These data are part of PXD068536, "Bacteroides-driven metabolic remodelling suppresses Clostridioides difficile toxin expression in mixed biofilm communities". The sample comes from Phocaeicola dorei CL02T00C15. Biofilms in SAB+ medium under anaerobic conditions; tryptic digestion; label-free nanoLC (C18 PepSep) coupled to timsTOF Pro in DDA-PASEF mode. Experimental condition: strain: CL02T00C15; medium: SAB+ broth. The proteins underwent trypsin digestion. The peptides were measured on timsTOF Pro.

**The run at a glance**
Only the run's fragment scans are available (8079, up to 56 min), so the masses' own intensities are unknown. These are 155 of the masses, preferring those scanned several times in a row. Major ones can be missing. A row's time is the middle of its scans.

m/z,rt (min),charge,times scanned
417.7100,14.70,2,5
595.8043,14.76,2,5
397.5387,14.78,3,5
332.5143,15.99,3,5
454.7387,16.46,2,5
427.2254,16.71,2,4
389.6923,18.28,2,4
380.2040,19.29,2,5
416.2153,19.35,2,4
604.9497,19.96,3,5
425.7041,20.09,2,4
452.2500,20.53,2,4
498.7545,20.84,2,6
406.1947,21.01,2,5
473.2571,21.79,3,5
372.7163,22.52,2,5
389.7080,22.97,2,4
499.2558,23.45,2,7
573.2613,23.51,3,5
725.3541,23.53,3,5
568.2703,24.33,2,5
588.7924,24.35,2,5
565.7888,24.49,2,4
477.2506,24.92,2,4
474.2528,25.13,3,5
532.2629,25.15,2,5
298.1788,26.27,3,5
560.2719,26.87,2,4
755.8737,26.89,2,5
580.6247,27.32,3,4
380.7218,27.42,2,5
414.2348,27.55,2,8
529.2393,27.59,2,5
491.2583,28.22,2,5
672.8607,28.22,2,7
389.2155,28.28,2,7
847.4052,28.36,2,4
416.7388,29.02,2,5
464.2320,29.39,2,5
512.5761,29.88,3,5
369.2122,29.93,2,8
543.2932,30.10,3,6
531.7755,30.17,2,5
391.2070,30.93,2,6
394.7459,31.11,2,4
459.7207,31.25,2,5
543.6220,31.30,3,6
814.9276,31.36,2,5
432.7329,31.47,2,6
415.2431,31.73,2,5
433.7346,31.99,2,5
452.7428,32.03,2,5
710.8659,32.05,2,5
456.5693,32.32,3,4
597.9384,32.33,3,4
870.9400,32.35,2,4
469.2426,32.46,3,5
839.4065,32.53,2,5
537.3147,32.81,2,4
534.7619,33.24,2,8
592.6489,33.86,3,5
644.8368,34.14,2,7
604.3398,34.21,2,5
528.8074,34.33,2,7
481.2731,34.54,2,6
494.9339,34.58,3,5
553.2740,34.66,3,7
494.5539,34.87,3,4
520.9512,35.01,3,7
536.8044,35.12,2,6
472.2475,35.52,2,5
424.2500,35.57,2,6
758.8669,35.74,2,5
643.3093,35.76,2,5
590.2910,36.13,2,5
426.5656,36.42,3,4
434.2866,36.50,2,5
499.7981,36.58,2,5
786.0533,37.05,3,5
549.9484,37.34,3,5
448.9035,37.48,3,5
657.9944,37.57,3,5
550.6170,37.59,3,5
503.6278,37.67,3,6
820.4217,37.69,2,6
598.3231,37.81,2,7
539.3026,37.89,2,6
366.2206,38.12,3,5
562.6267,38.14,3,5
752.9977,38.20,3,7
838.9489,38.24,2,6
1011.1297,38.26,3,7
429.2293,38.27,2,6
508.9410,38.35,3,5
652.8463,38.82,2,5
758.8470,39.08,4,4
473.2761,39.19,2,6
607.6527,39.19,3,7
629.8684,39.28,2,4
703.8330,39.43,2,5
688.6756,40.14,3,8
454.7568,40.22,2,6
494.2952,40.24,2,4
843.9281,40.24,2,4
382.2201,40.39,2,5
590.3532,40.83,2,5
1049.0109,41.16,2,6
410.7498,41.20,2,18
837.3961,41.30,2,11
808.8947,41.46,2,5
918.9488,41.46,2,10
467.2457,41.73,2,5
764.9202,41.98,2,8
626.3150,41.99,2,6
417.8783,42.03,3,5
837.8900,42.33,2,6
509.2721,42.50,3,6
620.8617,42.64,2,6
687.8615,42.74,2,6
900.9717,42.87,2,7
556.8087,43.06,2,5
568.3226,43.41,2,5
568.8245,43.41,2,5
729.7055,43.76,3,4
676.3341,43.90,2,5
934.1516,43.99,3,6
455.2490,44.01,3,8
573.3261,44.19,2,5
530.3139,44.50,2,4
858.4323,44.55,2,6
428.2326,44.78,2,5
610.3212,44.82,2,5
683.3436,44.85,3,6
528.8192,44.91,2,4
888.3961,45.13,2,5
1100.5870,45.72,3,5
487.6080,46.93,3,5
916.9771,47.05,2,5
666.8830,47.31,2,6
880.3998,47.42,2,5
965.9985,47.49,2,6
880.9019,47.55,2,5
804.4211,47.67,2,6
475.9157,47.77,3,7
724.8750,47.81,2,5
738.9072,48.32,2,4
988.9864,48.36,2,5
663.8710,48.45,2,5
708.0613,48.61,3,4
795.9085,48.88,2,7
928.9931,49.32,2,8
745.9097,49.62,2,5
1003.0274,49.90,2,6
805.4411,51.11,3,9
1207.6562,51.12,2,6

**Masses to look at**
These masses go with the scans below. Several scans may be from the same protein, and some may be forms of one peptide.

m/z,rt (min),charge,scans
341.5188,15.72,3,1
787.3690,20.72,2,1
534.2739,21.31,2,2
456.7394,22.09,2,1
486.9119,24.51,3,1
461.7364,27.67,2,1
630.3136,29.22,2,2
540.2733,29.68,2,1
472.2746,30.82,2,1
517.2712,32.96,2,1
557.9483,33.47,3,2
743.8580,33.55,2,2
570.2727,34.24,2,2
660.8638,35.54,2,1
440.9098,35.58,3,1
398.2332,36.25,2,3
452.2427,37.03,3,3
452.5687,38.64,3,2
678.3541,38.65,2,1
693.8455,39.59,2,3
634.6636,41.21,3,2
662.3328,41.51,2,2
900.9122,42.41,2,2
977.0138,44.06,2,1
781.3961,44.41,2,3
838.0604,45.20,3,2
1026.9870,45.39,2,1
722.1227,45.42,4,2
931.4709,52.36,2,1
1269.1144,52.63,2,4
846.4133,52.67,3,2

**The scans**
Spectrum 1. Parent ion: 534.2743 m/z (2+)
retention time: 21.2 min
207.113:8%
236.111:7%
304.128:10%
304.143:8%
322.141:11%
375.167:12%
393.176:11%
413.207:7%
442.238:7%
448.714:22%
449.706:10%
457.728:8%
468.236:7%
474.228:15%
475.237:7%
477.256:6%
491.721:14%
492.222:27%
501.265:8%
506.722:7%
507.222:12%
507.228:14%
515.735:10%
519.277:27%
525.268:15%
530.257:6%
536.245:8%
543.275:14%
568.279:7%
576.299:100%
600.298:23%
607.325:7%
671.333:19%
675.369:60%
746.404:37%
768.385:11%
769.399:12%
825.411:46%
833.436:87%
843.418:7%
Proposed sequence: AYSAVGPSTSK
Conf.: very high, 99%
From: DUF4270 domain-containing protein (RVH45_03675, A0AAE4LRG6)
Interpreted peaks:
576.299 y6
833.436 y9
675.369 y7
746.404 y8
519.277 y5
525.268 precursor-H2O²⁺
375.167 b4-H2O
393.176 b4
322.141 b3
304.128 b3-H2O
501.265 y5-H2O
207.113 a2

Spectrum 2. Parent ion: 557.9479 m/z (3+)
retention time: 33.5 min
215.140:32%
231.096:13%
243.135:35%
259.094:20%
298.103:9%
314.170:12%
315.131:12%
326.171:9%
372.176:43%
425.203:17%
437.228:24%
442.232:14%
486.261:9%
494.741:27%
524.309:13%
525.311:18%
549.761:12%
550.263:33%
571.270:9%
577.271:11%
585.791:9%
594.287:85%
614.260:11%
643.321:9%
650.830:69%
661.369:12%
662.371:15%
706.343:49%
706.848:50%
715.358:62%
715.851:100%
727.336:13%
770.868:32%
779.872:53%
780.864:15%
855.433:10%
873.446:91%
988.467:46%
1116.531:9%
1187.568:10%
Proposed sequence: LEELAQDPDHTYLK
Conf.: very high, 99%
From: DUF4270 domain-containing protein (RVH45_03675, A0AAE4LRG6)
Interpreted peaks:
873.446 y7
594.287 y10²⁺
650.830 y11²⁺
715.358 y12²⁺
779.872 y13²⁺
706.848 y12-H2O²⁺ iso1
706.343 y12-H2O²⁺
988.467 y8
372.176 b3
243.135 b2
215.140 a2
770.868 y13-H2O²⁺
494.741 y8²⁺
437.228 y7²⁺
259.094 internal-EE
442.232 internal-ELAQ
524.309 y4
727.336 internal-PDHTYL
231.096 internal-EE-CO
549.761 y9-H2O²⁺
315.131 internal-AQD
661.369 y5
314.170 internal-ELA
614.260 internal-PDHTY
1187.568 y10
855.433 y7-H2O
1116.531 y9

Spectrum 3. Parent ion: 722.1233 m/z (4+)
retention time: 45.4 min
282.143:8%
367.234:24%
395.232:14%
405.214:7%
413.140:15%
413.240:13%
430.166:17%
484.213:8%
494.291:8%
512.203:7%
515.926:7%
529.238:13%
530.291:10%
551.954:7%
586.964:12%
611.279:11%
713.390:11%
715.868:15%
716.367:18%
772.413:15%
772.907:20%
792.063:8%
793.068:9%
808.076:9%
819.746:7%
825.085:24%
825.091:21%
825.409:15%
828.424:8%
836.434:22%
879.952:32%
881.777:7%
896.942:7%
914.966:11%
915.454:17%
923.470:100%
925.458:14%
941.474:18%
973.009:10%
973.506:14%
Proposed sequence: unidentified

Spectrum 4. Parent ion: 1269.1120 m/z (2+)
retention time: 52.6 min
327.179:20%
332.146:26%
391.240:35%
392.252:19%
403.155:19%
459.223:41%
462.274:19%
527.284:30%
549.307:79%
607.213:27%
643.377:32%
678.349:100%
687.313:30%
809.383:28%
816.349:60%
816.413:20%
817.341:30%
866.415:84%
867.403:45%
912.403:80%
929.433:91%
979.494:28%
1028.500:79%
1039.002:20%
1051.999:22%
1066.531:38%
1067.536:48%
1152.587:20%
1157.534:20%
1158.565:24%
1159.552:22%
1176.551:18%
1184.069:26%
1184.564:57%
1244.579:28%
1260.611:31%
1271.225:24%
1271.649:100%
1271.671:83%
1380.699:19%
Proposed sequence: AVSNSNNEIVEISNSLGMESAMLK
Conf.: very high, 99%
From: DUF4270 domain-containing protein (RVH45_03675, A0AAE4LRG6)
Interpreted peaks:
678.349 y6
929.433 b9
866.415 y8
912.403 b9-NH3
549.307 y5
1028.500 b10
816.349 b8
1184.564 y22²⁺ iso1
1067.536 y10 iso1
459.223 b5
1066.531 y10
391.240 y3
1260.611 precursor-NH3²⁺
687.313 b7
809.383 y7
979.494 y9
1184.069 y22²⁺
1157.534 b11
462.274 y4
1380.699 y13
403.155 internal-SNSN

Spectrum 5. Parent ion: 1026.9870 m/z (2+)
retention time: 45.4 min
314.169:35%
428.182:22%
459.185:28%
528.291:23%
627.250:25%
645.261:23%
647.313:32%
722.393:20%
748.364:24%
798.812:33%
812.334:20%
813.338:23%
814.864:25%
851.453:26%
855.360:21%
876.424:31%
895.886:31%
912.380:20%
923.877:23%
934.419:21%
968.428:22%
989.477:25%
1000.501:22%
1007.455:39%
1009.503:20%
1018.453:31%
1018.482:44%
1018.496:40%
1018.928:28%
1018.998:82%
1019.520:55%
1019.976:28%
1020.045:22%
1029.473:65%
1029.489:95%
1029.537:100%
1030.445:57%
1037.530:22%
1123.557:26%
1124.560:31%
Proposed sequence: unassigned

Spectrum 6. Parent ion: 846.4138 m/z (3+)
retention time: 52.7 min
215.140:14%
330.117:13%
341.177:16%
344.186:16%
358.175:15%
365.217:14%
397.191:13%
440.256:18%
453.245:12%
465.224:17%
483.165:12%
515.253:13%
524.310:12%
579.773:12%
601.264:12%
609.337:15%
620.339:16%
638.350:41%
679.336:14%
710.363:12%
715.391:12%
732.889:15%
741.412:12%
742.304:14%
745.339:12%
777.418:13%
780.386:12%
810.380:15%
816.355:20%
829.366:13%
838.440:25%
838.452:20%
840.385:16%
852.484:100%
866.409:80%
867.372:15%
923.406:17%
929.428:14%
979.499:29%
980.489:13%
The same neutral mass as scan 4, in a different charge state and at about the same time. Shared peaks include that scan's b8, b9, y8 and y9.
Proposed sequence: AVSNSNNEIVEISNSLGMESAMLK
Conf.: low, 60%
From: DUF4270 domain-containing protein (RVH45_03675, A0AAE4LRG6), if the peptide is right
Interpreted peaks:
866.409 y8
979.499 y9
816.355 b8
929.428 b9

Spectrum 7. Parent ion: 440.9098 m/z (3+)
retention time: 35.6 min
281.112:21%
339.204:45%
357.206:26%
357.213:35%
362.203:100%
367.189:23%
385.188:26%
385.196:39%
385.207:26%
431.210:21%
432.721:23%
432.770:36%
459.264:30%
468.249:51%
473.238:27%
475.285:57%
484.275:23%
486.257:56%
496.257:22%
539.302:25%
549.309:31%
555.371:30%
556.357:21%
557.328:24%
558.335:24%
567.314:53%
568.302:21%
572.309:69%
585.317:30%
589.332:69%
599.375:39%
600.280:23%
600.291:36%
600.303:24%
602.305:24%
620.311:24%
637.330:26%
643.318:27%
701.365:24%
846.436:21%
Proposed sequence: EKVEVFNIGTGK
Conf.: very high, 99%
From: UDP-glucose 4-epimerase (galE, A0A5C6KWG7)
Interpreted peaks:
362.203 y4
589.332 y6
572.309 y6-NH3
475.285 y5
486.257 b4
567.314 b5-H2O
468.249 b4-H2O
339.204 b3-H2O
357.213 b3
585.317 b5
557.328 a5
568.302 b5-NH3
846.436 b7

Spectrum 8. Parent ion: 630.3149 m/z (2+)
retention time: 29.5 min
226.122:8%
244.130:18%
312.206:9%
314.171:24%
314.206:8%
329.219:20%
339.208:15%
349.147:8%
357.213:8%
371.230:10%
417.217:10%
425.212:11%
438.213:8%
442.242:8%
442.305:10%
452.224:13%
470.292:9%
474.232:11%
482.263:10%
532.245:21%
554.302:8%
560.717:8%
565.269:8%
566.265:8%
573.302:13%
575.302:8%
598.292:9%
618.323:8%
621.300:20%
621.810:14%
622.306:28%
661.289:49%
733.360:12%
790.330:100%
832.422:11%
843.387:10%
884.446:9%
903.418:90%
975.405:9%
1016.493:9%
Proposed sequence: VGSILEEDNQR
Conf.: very high, 99%
From: Insulinase family protein (E1I98_02355, A0A4R4GF70)
Interpreted peaks:
790.330 y6
903.418 y7
661.289 y5
532.245 y4
621.300 precursor-H2O²⁺
329.219 a4
244.130 b3
339.208 b4-H2O
621.810 precursor-NH3²⁺
371.230 internal-GSIL
417.217 y3
470.292 b5
1016.493 y8
314.206 internal-SIL
357.213 b4
226.122 b3-H2O

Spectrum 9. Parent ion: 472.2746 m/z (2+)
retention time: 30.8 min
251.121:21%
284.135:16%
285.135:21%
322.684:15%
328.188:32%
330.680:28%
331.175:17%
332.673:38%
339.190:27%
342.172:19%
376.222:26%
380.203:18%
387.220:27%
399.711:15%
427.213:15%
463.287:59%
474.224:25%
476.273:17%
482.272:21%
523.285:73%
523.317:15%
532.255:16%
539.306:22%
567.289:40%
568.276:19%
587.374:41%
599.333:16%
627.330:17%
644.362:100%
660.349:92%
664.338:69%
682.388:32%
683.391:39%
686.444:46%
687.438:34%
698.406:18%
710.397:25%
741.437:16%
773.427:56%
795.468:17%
Proposed sequence: GIIHFAASK
Conf.: very high, 99%
From: UDP-glucose 4-epimerase (galE, A0A5C6KWG7)
Interpreted peaks:
660.349 y6
523.285 y5
773.427 y7
330.680 y6²⁺
387.220 y7²⁺
376.222 y4
710.397 b7
427.213 internal-HFAA

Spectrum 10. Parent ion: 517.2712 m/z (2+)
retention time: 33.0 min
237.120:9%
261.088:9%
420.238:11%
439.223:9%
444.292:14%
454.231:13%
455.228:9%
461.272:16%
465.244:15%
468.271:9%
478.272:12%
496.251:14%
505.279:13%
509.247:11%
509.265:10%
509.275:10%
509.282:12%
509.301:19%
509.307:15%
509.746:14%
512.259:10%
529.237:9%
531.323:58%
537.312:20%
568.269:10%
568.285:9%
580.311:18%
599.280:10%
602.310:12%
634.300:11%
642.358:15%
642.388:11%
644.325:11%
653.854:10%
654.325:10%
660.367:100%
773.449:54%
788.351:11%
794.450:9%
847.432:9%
Proposed sequence: EMIESGVIR
Conf.: very high, 99%
From: ATP synthase subunit beta (atpD, A0A076J3L9)
Interpreted peaks:
660.367 y6
531.323 y5
773.449 y7
642.358 y6-H2O
444.292 y4
261.088 b2

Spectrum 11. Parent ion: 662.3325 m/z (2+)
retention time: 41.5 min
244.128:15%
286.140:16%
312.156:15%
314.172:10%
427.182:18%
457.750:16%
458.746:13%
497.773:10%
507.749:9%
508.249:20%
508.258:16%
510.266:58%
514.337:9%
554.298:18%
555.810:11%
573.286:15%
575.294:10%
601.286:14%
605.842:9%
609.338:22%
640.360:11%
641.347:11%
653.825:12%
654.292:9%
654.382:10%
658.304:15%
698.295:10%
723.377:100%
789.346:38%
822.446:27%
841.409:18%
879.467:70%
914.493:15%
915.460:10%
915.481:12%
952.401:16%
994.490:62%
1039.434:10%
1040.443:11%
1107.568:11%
Proposed sequence: DTLN(deam)GVNVSFTR
Conf.: very high, 99%
From: DUF4270 domain-containing protein (RVH45_03675, A0AAE4LRG6)
Interpreted peaks:
723.377 y6
879.467 y8
994.490 y9
510.266 y4
822.446 y7
609.338 y5
427.182 b4-H2O
554.298 y10²⁺
286.140 internal-LN(deam)G
573.286 a6
312.156 b3-H2O
601.286 b6
653.825 precursor-NH3²⁺
1107.568 y10
698.295 b7-NH3

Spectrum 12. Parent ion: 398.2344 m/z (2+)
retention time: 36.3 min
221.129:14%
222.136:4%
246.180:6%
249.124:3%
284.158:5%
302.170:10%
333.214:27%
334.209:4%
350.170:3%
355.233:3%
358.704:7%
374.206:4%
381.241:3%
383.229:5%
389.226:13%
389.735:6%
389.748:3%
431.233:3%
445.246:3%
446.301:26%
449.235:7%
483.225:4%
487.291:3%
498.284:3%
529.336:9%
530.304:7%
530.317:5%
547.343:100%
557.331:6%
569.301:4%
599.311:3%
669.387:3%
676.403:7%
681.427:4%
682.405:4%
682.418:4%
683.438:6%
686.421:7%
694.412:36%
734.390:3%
Proposed sequence: TFTLSVK
Conf.: very high, 99%
From: HU family DNA-binding protein (CE91St7_45080, A0A076IQ92)
Interpreted peaks:
547.343 y5
694.412 y6
333.214 y3
446.301 y4
221.129 a2
389.226 precursor-H2O²⁺
302.170 internal-TLS
529.336 y5-H2O
449.235 internal-FTLS
676.403 y6-H2O
246.180 y2
530.317 y5-NH3
284.158 internal-TLS-H2O
445.246 b4-H2O
350.170 b3
249.124 b2

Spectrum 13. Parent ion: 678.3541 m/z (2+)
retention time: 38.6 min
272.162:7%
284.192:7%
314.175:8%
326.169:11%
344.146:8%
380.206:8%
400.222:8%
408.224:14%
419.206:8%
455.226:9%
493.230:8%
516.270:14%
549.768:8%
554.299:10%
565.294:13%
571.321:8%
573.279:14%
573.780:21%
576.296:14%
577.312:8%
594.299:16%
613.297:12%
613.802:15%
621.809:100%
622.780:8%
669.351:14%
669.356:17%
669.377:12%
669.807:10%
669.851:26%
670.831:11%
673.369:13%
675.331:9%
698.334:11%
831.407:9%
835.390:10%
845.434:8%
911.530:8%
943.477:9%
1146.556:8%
Proposed sequence: LPN(deam)SLGDHIFNK
Conf.: high, 90%
From: DUF4270 domain-containing protein (RVH45_03675, A0AAE4LRG6)
Interpreted peaks:
621.809 y11²⁺
613.802 y11-NH3²⁺ iso1
669.351 precursor-H2O²⁺
573.279 y10²⁺
408.224 y3
565.294 b6-H2O
613.297 y11-NH3²⁺
698.334 b7
326.169 b3
835.390 b8

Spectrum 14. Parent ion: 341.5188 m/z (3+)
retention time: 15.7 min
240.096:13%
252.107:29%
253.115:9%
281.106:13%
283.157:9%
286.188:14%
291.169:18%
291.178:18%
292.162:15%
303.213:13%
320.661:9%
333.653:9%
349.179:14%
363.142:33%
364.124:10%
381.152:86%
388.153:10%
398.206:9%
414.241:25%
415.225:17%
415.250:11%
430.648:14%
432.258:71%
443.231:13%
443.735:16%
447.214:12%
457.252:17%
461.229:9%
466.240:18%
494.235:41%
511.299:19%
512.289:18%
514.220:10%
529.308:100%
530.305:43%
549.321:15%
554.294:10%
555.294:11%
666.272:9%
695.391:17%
Proposed sequence: HNELPEKR
Conf.: very high, 99%
From: Insulinase family protein (E1I98_02355, A0A4R4GF70)
Interpreted peaks:
529.308 y4
381.152 b3
432.258 y3
494.235 b4
363.142 b3-H2O
252.107 b2
414.241 y3-H2O
511.299 y4-H2O
466.240 a4
415.225 y3-NH3
286.188 y2-NH3
303.213 y2
364.124 b3-NH3

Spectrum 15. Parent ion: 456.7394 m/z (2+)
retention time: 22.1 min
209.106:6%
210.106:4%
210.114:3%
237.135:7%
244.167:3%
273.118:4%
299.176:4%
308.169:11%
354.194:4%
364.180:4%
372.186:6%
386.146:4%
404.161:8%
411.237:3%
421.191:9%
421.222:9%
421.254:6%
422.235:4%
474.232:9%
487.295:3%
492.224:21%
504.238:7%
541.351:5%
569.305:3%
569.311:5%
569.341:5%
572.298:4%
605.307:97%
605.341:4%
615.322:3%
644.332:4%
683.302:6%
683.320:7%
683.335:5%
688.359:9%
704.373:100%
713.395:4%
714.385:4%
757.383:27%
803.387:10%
Proposed sequence: AHVIAMDR
Conf.: very high, 99%
From: UDP-glucose 4-epimerase (galE, A0A5C6KWG7)
Interpreted peaks:
704.373 y6
605.307 y5
492.224 y4
308.169 b3
421.222 y7²⁺
421.191 y3
404.161 y3-NH3
237.135 internal-HV
209.106 b2
421.254 b4
273.118 y2-NH3

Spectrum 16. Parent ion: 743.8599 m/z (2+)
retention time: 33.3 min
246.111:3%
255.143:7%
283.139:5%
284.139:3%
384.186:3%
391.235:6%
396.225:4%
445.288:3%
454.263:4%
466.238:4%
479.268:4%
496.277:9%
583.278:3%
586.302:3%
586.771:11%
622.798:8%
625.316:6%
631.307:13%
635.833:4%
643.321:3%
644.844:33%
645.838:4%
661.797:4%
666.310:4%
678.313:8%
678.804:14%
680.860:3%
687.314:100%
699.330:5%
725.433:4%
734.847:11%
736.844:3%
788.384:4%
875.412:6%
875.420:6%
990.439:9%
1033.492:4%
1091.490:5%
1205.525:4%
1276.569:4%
Proposed sequence: IPANTDSYEFTTK
Conf.: very high, 99%
From: DUF4270 domain-containing protein (RVH45_03675, A0AAE4LRG6)
Interpreted peaks:
687.314 y12²⁺
678.804 y12-NH3²⁺
734.847 precursor-H2O²⁺
496.277 y4
990.439 y8
678.313 y12-H2O²⁺
875.412 y7
625.316 y5
283.139 internal-PAN
1091.490 y9
699.330 b7
1276.569 y11
788.384 y6
1205.525 y10
396.225 b4
384.186 internal-PANT

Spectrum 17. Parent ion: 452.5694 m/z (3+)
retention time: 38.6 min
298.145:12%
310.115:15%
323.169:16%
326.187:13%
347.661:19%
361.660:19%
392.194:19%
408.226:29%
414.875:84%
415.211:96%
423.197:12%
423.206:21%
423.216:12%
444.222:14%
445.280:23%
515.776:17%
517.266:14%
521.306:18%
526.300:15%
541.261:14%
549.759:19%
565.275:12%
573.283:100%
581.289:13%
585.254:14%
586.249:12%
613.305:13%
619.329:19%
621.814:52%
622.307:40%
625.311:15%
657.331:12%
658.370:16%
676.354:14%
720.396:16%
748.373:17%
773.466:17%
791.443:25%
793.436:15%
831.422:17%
The same neutral mass as scan 13, at another charge and at about the same time. The peaks in common include that scan's y3, y10²⁺ and y11²⁺.
Proposed sequence: LPN(deam)SLGDHIFNK
Conf.: very high, 98%
From: DUF4270 domain-containing protein (RVH45_03675, A0AAE4LRG6)
Interpreted peaks:
573.283 y10²⁺
415.211 y11³⁺ iso1
414.875 y11³⁺
621.814 y11²⁺
408.226 y3
521.306 y4
515.776 y9²⁺
658.370 y5
310.115 internal-GDH
585.254 internal-PN(deam)SLGD
613.305 y11-NH3²⁺
423.197 internal-LGDH

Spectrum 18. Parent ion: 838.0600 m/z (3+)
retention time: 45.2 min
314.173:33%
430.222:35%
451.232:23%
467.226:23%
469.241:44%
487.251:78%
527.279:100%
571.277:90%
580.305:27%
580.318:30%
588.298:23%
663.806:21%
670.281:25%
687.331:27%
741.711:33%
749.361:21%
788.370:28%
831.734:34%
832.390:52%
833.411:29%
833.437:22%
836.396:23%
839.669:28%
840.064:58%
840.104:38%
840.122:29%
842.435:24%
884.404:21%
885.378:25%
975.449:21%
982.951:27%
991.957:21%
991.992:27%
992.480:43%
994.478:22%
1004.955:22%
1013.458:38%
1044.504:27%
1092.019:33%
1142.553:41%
Proposed sequence: GSSVGVTYNYQNTPSDYVLEYR
Conf.: high, 90%
From: Choice-of-anchor J domain-containing protein (QNN11_11175, A0AA95HSK8)
Interpreted peaks:
571.277 y9²⁺
487.251 b6
832.390 precursor-NH3³⁺
469.241 b6-H2O
1013.458 y16²⁺
580.305 y4
1044.504 y8
842.435 y6
467.226 y3
588.298 b7
1004.955 y16-NH3²⁺

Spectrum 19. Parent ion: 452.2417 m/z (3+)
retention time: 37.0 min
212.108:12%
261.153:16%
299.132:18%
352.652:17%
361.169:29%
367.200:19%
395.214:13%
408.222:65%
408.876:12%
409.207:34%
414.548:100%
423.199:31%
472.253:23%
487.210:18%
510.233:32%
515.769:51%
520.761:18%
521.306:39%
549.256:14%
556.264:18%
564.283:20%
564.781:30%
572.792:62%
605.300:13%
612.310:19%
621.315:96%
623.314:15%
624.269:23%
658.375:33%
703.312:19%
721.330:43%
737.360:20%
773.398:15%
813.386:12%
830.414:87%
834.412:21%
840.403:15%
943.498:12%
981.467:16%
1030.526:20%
Relative to scan 17, the neutral mass is about 0.98 Da lighter. Recurring here: scan 17's y3, y4, y5 and y9²⁺. Moved by the same mass, divided by the ion's charge: that scan's y10²⁺ to 572.792, y11²⁺ to 621.315, y11³⁺ to 414.548.
Proposed sequence: LPNSLGDHIFNK
Conf.: very high, 99%
From: DUF4270 domain-containing protein (RVH45_03675, A0AAE4LRG6)
Interpreted peaks:
414.548 y11³⁺
621.315 y11²⁺
830.414 y7
408.222 y3
572.792 y10²⁺
515.769 y9²⁺
521.306 y4
658.375 y5
423.199 internal-LGDH
472.253 y8²⁺
834.412 b8
1030.526 y9
564.283 y10-NH3²⁺
612.310 y11-H2O²⁺
261.153 y2
773.398 y6
943.498 y8
813.386 y7-NH3

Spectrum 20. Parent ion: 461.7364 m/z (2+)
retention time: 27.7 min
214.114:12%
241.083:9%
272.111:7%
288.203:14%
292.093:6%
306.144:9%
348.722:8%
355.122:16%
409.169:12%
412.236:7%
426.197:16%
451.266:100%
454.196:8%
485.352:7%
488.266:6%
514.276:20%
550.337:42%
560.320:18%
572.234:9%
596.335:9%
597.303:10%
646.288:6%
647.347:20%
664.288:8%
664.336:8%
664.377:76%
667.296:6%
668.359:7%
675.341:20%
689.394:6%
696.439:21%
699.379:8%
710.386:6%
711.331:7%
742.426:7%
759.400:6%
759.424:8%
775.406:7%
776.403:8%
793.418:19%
Proposed sequence: EENVYLR
Conf.: very high, 99%
From: HU family DNA-binding protein (CE91St7_45080, A0A076IQ92)
Interpreted peaks:
451.266 y3
664.377 y5
550.337 y4
647.347 y5-NH3
793.418 y6
355.122 b3-H2O
288.203 y2
241.083 b2-H2O
454.196 b4-H2O
775.406 y6-H2O

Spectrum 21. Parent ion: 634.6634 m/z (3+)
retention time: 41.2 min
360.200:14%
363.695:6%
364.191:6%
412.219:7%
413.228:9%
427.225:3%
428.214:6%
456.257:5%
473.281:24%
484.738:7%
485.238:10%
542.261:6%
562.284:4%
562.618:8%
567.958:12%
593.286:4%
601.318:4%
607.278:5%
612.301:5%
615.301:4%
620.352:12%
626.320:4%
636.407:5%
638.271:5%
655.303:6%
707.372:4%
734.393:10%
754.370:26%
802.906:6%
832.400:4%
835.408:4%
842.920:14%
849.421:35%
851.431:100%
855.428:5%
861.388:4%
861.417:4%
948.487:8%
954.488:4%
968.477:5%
Proposed sequence: TVPGKEENVVDNFIANR
Conf.: very high, 99%
From: 6-phosphogluconate dehydrogenase, decarboxylating (gnd, A0A4R4GHJ3)
Interpreted peaks:
851.431 y15²⁺
849.421 y7
473.281 y4
360.200 y3
842.920 y15-NH3²⁺
620.352 y5
567.958 y15³⁺
734.393 y6
948.487 y8
412.219 internal-PGKE
428.214 b8²⁺
802.906 y14²⁺
655.303 internal-PGKEEN
855.428 b8
456.257 y4-NH3
954.488 b9
832.400 y7-NH3

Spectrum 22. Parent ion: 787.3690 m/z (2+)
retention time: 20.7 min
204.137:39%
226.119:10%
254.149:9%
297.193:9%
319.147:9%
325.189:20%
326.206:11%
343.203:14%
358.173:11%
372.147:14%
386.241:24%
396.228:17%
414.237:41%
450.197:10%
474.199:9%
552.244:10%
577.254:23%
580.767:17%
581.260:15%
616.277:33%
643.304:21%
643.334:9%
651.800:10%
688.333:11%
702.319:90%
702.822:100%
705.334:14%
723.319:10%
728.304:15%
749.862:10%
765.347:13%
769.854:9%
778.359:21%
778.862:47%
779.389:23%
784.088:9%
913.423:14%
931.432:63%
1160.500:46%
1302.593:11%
Proposed sequence: GITAAGGDPEKEEDGK
Conf.: very high, 99%
From: DUF4270 domain-containing protein (RVH45_03675, A0AAE4LRG6)
Interpreted peaks:
702.822 y14²⁺ iso1
702.319 y14²⁺
931.432 y8
778.862 precursor-NH3²⁺
1160.500 y11
414.237 b5
204.137 y2
616.277 y12²⁺
386.241 a5
577.254 y5
778.359 precursor-H2O²⁺
643.304 b8
325.189 b4-H2O
396.228 b5-H2O
580.767 y11²⁺
913.423 y8-H2O
343.203 b4
705.334 y6
1302.593 y13
651.800 y13²⁺
749.862 y15-H2O²⁺
552.244 y10²⁺
254.149 b3-H2O

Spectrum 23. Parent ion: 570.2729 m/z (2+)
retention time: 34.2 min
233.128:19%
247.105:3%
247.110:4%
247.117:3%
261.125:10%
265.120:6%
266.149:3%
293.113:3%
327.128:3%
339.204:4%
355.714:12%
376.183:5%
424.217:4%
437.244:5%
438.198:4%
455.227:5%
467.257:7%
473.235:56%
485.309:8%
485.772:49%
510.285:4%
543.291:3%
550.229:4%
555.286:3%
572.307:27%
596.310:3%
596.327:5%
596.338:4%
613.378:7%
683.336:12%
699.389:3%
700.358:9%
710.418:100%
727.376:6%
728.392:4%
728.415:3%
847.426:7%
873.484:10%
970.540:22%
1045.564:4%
Proposed sequence: EYFQVPDNK
Conf.: very high, 99%
From: Insulinase family protein (E1I98_02355, A0A4R4GF70)
Interpreted peaks:
473.235 y4
572.307 y5
683.336 y6-NH3
700.358 y6
847.426 y7
265.120 a2
376.183 y3
455.227 y4-H2O
550.229 b4-H2O
424.217 y7²⁺
555.286 y5-NH3
293.113 b2
327.128 internal-PDN

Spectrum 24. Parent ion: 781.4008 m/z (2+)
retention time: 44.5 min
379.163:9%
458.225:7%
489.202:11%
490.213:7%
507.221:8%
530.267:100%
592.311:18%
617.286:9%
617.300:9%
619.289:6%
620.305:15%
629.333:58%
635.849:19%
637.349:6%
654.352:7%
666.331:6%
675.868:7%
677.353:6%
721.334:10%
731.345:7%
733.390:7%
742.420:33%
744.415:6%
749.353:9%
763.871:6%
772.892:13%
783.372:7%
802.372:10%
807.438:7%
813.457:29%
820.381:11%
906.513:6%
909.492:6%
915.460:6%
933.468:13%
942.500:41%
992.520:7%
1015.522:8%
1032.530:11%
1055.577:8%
Proposed sequence: SFGSQIEAIVPSGNR
Conf.: very high, 99%
From: Quinoprotein amine dehydrogenase (KSU80_19615, A0AB35CBF7)
Interpreted peaks:
530.267 y5
629.333 y6
942.500 y9
742.420 y7
813.457 y8
635.849 y12²⁺
592.311 a6
620.305 b6
772.892 precursor-NH3²⁺
933.468 b9
489.202 b5-H2O
820.381 b8
1032.530 b10
802.372 b8-H2O
749.353 b7
379.163 b4
1015.522 b10-NH3
1055.577 y10
507.221 b5
458.225 internal-SQIE
731.345 b7-H2O
915.460 b9-H2O

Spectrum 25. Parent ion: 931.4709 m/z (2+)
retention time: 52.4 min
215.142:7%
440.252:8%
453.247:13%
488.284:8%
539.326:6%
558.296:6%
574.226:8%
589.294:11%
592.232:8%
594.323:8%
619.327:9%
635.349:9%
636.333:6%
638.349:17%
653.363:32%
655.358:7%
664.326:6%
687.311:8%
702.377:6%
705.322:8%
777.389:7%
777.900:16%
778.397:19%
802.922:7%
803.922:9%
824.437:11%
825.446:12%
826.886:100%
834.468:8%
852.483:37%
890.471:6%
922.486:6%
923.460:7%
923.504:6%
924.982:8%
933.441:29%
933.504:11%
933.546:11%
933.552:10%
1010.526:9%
Proposed sequence: EQGGGYLLDNILDAAGQK
Conf.: high, 90%
From: 6-phosphogluconate dehydrogenase, decarboxylating (gnd, A0A4R4GHJ3)
Interpreted peaks:
933.441 b9
589.294 y6
705.322 b7
687.311 b7-H2O
592.232 b6
574.226 b6-H2O
802.922 y16²⁺
702.377 y7

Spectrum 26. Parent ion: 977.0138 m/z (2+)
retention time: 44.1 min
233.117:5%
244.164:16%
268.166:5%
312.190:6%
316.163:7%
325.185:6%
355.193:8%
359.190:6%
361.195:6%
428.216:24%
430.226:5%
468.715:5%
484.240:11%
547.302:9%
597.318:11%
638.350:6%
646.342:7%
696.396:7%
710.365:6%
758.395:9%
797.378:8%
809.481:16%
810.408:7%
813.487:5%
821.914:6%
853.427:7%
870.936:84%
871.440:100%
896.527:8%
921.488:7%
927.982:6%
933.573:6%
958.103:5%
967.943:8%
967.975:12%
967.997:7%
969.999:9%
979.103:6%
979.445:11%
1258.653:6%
Proposed sequence: VIPEKELSTFYTSVDPK
Conf.: high, 90%
From: DUF4270 domain-containing protein (RVH45_03675, A0AAE4LRG6)
Interpreted peaks:
871.440 y15²⁺ iso1
870.936 y15²⁺
809.481 b7
244.164 y2
484.240 internal-PEKE
896.527 b8
696.396 b6
967.997 precursor-H2O²⁺
646.342 y6
359.190 y3

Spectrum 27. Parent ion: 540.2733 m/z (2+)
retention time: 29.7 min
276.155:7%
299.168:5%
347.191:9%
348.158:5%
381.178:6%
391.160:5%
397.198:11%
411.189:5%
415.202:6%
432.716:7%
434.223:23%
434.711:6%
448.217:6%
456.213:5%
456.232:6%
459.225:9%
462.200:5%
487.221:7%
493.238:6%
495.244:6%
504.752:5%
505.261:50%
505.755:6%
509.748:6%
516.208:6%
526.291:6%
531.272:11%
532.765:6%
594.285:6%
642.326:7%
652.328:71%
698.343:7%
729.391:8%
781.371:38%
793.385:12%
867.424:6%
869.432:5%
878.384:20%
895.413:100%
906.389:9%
Proposed sequence: ALNEFASAEK
Conf.: very high, 99%
From: Choice-of-anchor J domain-containing protein (QNN11_11175, A0AA95HSK8)
Interpreted peaks:
895.413 y8
652.328 y6
505.261 y5
781.371 y7
434.223 y4
878.384 y8-NH3
347.191 y3
276.155 y2
504.752 y9²⁺
411.189 b4-NH3
462.200 internal-NEFA
391.160 internal-NEF
299.168 b3

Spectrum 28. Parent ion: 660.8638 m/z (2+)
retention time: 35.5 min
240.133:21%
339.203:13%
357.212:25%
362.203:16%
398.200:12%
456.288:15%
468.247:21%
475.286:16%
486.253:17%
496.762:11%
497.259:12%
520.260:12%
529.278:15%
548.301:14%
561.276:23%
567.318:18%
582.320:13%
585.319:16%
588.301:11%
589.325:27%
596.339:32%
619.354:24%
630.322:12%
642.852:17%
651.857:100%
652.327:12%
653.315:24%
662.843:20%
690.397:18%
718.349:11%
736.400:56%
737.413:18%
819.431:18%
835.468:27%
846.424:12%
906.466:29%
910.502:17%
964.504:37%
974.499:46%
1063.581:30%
The same neutral mass as scan 7, in a different charge state and at about the same time. The peaks in common include scan 7's b3, b4, b5, b7, y4, y5 and y6.
Proposed sequence: EKVEVFNIGTGK
Conf.: very high, 99%
From: UDP-glucose 4-epimerase (galE, A0A5C6KWG7)
Interpreted peaks:
651.857 precursor-H2O²⁺
736.400 y7
964.504 y9
596.339 y11²⁺
1063.581 y10
589.325 y6
835.468 y8
357.212 b3
468.247 b4-H2O
240.133 b2-H2O
567.318 b5-H2O
486.253 b4
475.286 y5
585.319 b5
362.203 y4
339.203 b3-H2O
846.424 b7

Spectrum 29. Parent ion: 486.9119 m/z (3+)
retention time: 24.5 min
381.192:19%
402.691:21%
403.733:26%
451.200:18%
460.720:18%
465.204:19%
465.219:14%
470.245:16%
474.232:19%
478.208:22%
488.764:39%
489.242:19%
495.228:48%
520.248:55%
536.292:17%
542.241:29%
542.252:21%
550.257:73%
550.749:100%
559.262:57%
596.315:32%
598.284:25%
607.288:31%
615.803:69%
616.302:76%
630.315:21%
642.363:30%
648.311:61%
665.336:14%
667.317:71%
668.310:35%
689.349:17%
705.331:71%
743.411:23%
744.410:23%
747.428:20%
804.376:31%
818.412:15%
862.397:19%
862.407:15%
Proposed sequence: EVIQANHFSNGSR
Conf.: very high, 99%
From: DUF4270 domain-containing protein (RVH45_03675, A0AAE4LRG6)
Interpreted peaks:
550.749 y10-NH3²⁺
616.302 y11²⁺ iso1
550.257 y10-H2O²⁺
667.317 y6
615.803 y11²⁺
559.262 y10²⁺
520.248 y5
495.228 y9²⁺
804.376 y7
607.288 y11-NH3²⁺
402.691 y7²⁺
451.200 y8-NH3²⁺
665.336 y12²⁺

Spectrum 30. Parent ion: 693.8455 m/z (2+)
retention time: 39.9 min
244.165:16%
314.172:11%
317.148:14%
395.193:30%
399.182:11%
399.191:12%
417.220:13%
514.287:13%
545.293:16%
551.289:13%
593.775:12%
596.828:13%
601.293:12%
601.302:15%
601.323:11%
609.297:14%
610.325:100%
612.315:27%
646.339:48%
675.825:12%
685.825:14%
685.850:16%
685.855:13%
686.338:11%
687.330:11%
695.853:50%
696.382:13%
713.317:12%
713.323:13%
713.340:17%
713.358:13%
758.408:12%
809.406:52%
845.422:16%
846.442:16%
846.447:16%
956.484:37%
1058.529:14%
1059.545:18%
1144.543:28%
Proposed sequence: ELSTFYTSVDPK
Conf.: very high, 99%
From: DUF4270 domain-containing protein (RVH45_03675, A0AAE4LRG6)
Interpreted peaks:
809.406 y7
646.339 y6
956.484 y8
1144.543 y10
545.293 y5
244.165 y2

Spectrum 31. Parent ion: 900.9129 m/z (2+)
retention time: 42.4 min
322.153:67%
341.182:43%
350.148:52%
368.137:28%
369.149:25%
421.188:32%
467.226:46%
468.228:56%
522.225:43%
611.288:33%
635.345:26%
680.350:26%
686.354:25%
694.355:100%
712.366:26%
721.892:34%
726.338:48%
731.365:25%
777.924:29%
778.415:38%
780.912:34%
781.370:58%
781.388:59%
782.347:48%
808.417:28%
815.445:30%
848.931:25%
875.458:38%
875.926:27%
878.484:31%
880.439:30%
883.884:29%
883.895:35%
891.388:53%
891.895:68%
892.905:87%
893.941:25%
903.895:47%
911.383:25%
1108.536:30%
Proposed sequence: WYATGDNDAINIYER
Conf.: high, 90%
From: Quinoprotein amine dehydrogenase (KSU80_19615, A0AB35CBF7)
Interpreted peaks:
694.355 y5
891.895 precursor-H2O²⁺
322.153 a2
350.148 b2
726.338 y13²⁺
467.226 y3
522.225 b4
421.188 b3
878.484 y7

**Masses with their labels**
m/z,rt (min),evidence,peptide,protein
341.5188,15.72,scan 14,HNELPEKR,Insulinase family protein (A0A4R4GF70)
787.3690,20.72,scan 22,GITAAGGDPEKEEDGK,DUF4270 domain-containing protein (A0AAE4LRG6)
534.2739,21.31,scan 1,AYSAVGPSTSK,DUF4270 domain-containing protein (A0AAE4LRG6)
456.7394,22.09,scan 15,AHVIAMDR,galE
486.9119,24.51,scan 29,EVIQANHFSNGSR,DUF4270 domain-containing protein (A0AAE4LRG6)
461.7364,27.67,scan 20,EENVYLR,HU family DNA-binding protein (A0A076IQ92)
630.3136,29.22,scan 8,VGSILEEDNQR,Insulinase family protein (A0A4R4GF70)
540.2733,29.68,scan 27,ALNEFASAEK,Choice-of-anchor J domain-containing protein (A0AA95HSK8)
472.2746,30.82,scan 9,GIIHFAASK,galE
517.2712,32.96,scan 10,EMIESGVIR,atpD
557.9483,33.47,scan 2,LEELAQDPDHTYLK,DUF4270 domain-containing protein (A0AAE4LRG6)
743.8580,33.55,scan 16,IPANTDSYEFTTK,DUF4270 domain-containing protein (A0AAE4LRG6)
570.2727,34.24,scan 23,EYFQVPDNK,Insulinase family protein (A0A4R4GF70)
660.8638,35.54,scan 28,EKVEVFNIGTGK,galE
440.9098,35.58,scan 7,EKVEVFNIGTGK,galE
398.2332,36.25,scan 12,TFTLSVK,HU family DNA-binding protein (A0A076IQ92)
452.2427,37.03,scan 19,LPNSLGDHIFNK,DUF4270 domain-containing protein (A0AAE4LRG6)
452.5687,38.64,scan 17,LPN(deam)SLGDHIFNK,DUF4270 domain-containing protein (A0AAE4LRG6)
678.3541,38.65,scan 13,LPN(deam)SLGDHIFNK,DUF4270 domain-containing protein (A0AAE4LRG6)
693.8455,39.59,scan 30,ELSTFYTSVDPK,DUF4270 domain-containing protein (A0AAE4LRG6)
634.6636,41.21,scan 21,TVPGKEENVVDNFIANR,gnd
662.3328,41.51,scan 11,DTLN(deam)GVNVSFTR,DUF4270 domain-containing protein (A0AAE4LRG6)
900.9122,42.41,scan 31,WYATGDNDAINIYER,Quinoprotein amine dehydrogenase (A0AB35CBF7)
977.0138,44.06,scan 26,VIPEKELSTFYTSVDPK,DUF4270 domain-containing protein (A0AAE4LRG6)
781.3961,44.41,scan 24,SFGSQIEAIVPSGNR,Quinoprotein amine dehydrogenase (A0AB35CBF7)
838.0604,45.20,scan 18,GSSVGVTYNYQNTPSDYVLEYR,Choice-of-anchor J domain-containing protein (A0AA95HSK8)
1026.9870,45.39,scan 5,unassigned,-
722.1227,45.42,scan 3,unassigned,-
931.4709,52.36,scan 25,EQGGGYLLDNILDAAGQK,gnd
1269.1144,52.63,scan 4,AVSNSNNEIVEISNSLGMESAMLK,DUF4270 domain-containing protein (A0AAE4LRG6)
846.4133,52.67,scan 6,AVSNSNNEIVEISNSLGMESAMLK (uncertain),"DUF4270 domain-containing protein (A0AAE4LRG6), if the peptide is right"

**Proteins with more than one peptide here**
- Scans 1, 2, 4, 11, 13, 16, 17, 19, 22, 26, 29 and 30: 10 peptides of DUF4270 domain-containing protein (RVH45_03675, A0AAE4LRG6). These scans cover residues 36-48, 128-144, 158-168, 189-200, 271-297, 320-331, 401-416 and 435-458 of its 476 residues. Scan 6 may belong here too.
- Scans 7, 9, 15 and 28: 3 peptides of UDP-glucose 4-epimerase (galE, A0A5C6KWG7). These scans cover residues 79-87, 245-252 and 260-271 of its 344 residues.
- Scans 8, 14 and 23: 3 peptides of Insulinase family protein (E1I98_02355, A0A4R4GF70). These scans cover residues 51-58, 67-77 and 261-269 of its 939 residues.
- Scans 12 and 20: 2 peptides of HU family DNA-binding protein (CE91St7_45080, A0A076IQ92). These scans cover residues 39-45 and 84-90 of its 91 residues.
- Scans 18 and 27: 2 peptides of Choice-of-anchor J domain-containing protein (QNN11_11175, A0AA95HSK8). These scans cover residues 79-88 and 104-125 of its 630 residues.
- Scans 21 and 25: 2 peptides of 6-phosphogluconate dehydrogenase, decarboxylating (gnd, A0A4R4GHJ3). These scans cover residues 35-51 and 249-266 of its 478 residues.
- Scans 24 and 31: 2 peptides of Quinoprotein amine dehydrogenase (KSU80_19615, A0AB35CBF7). These scans cover residues 123-137 and 289-303 of its 358 residues.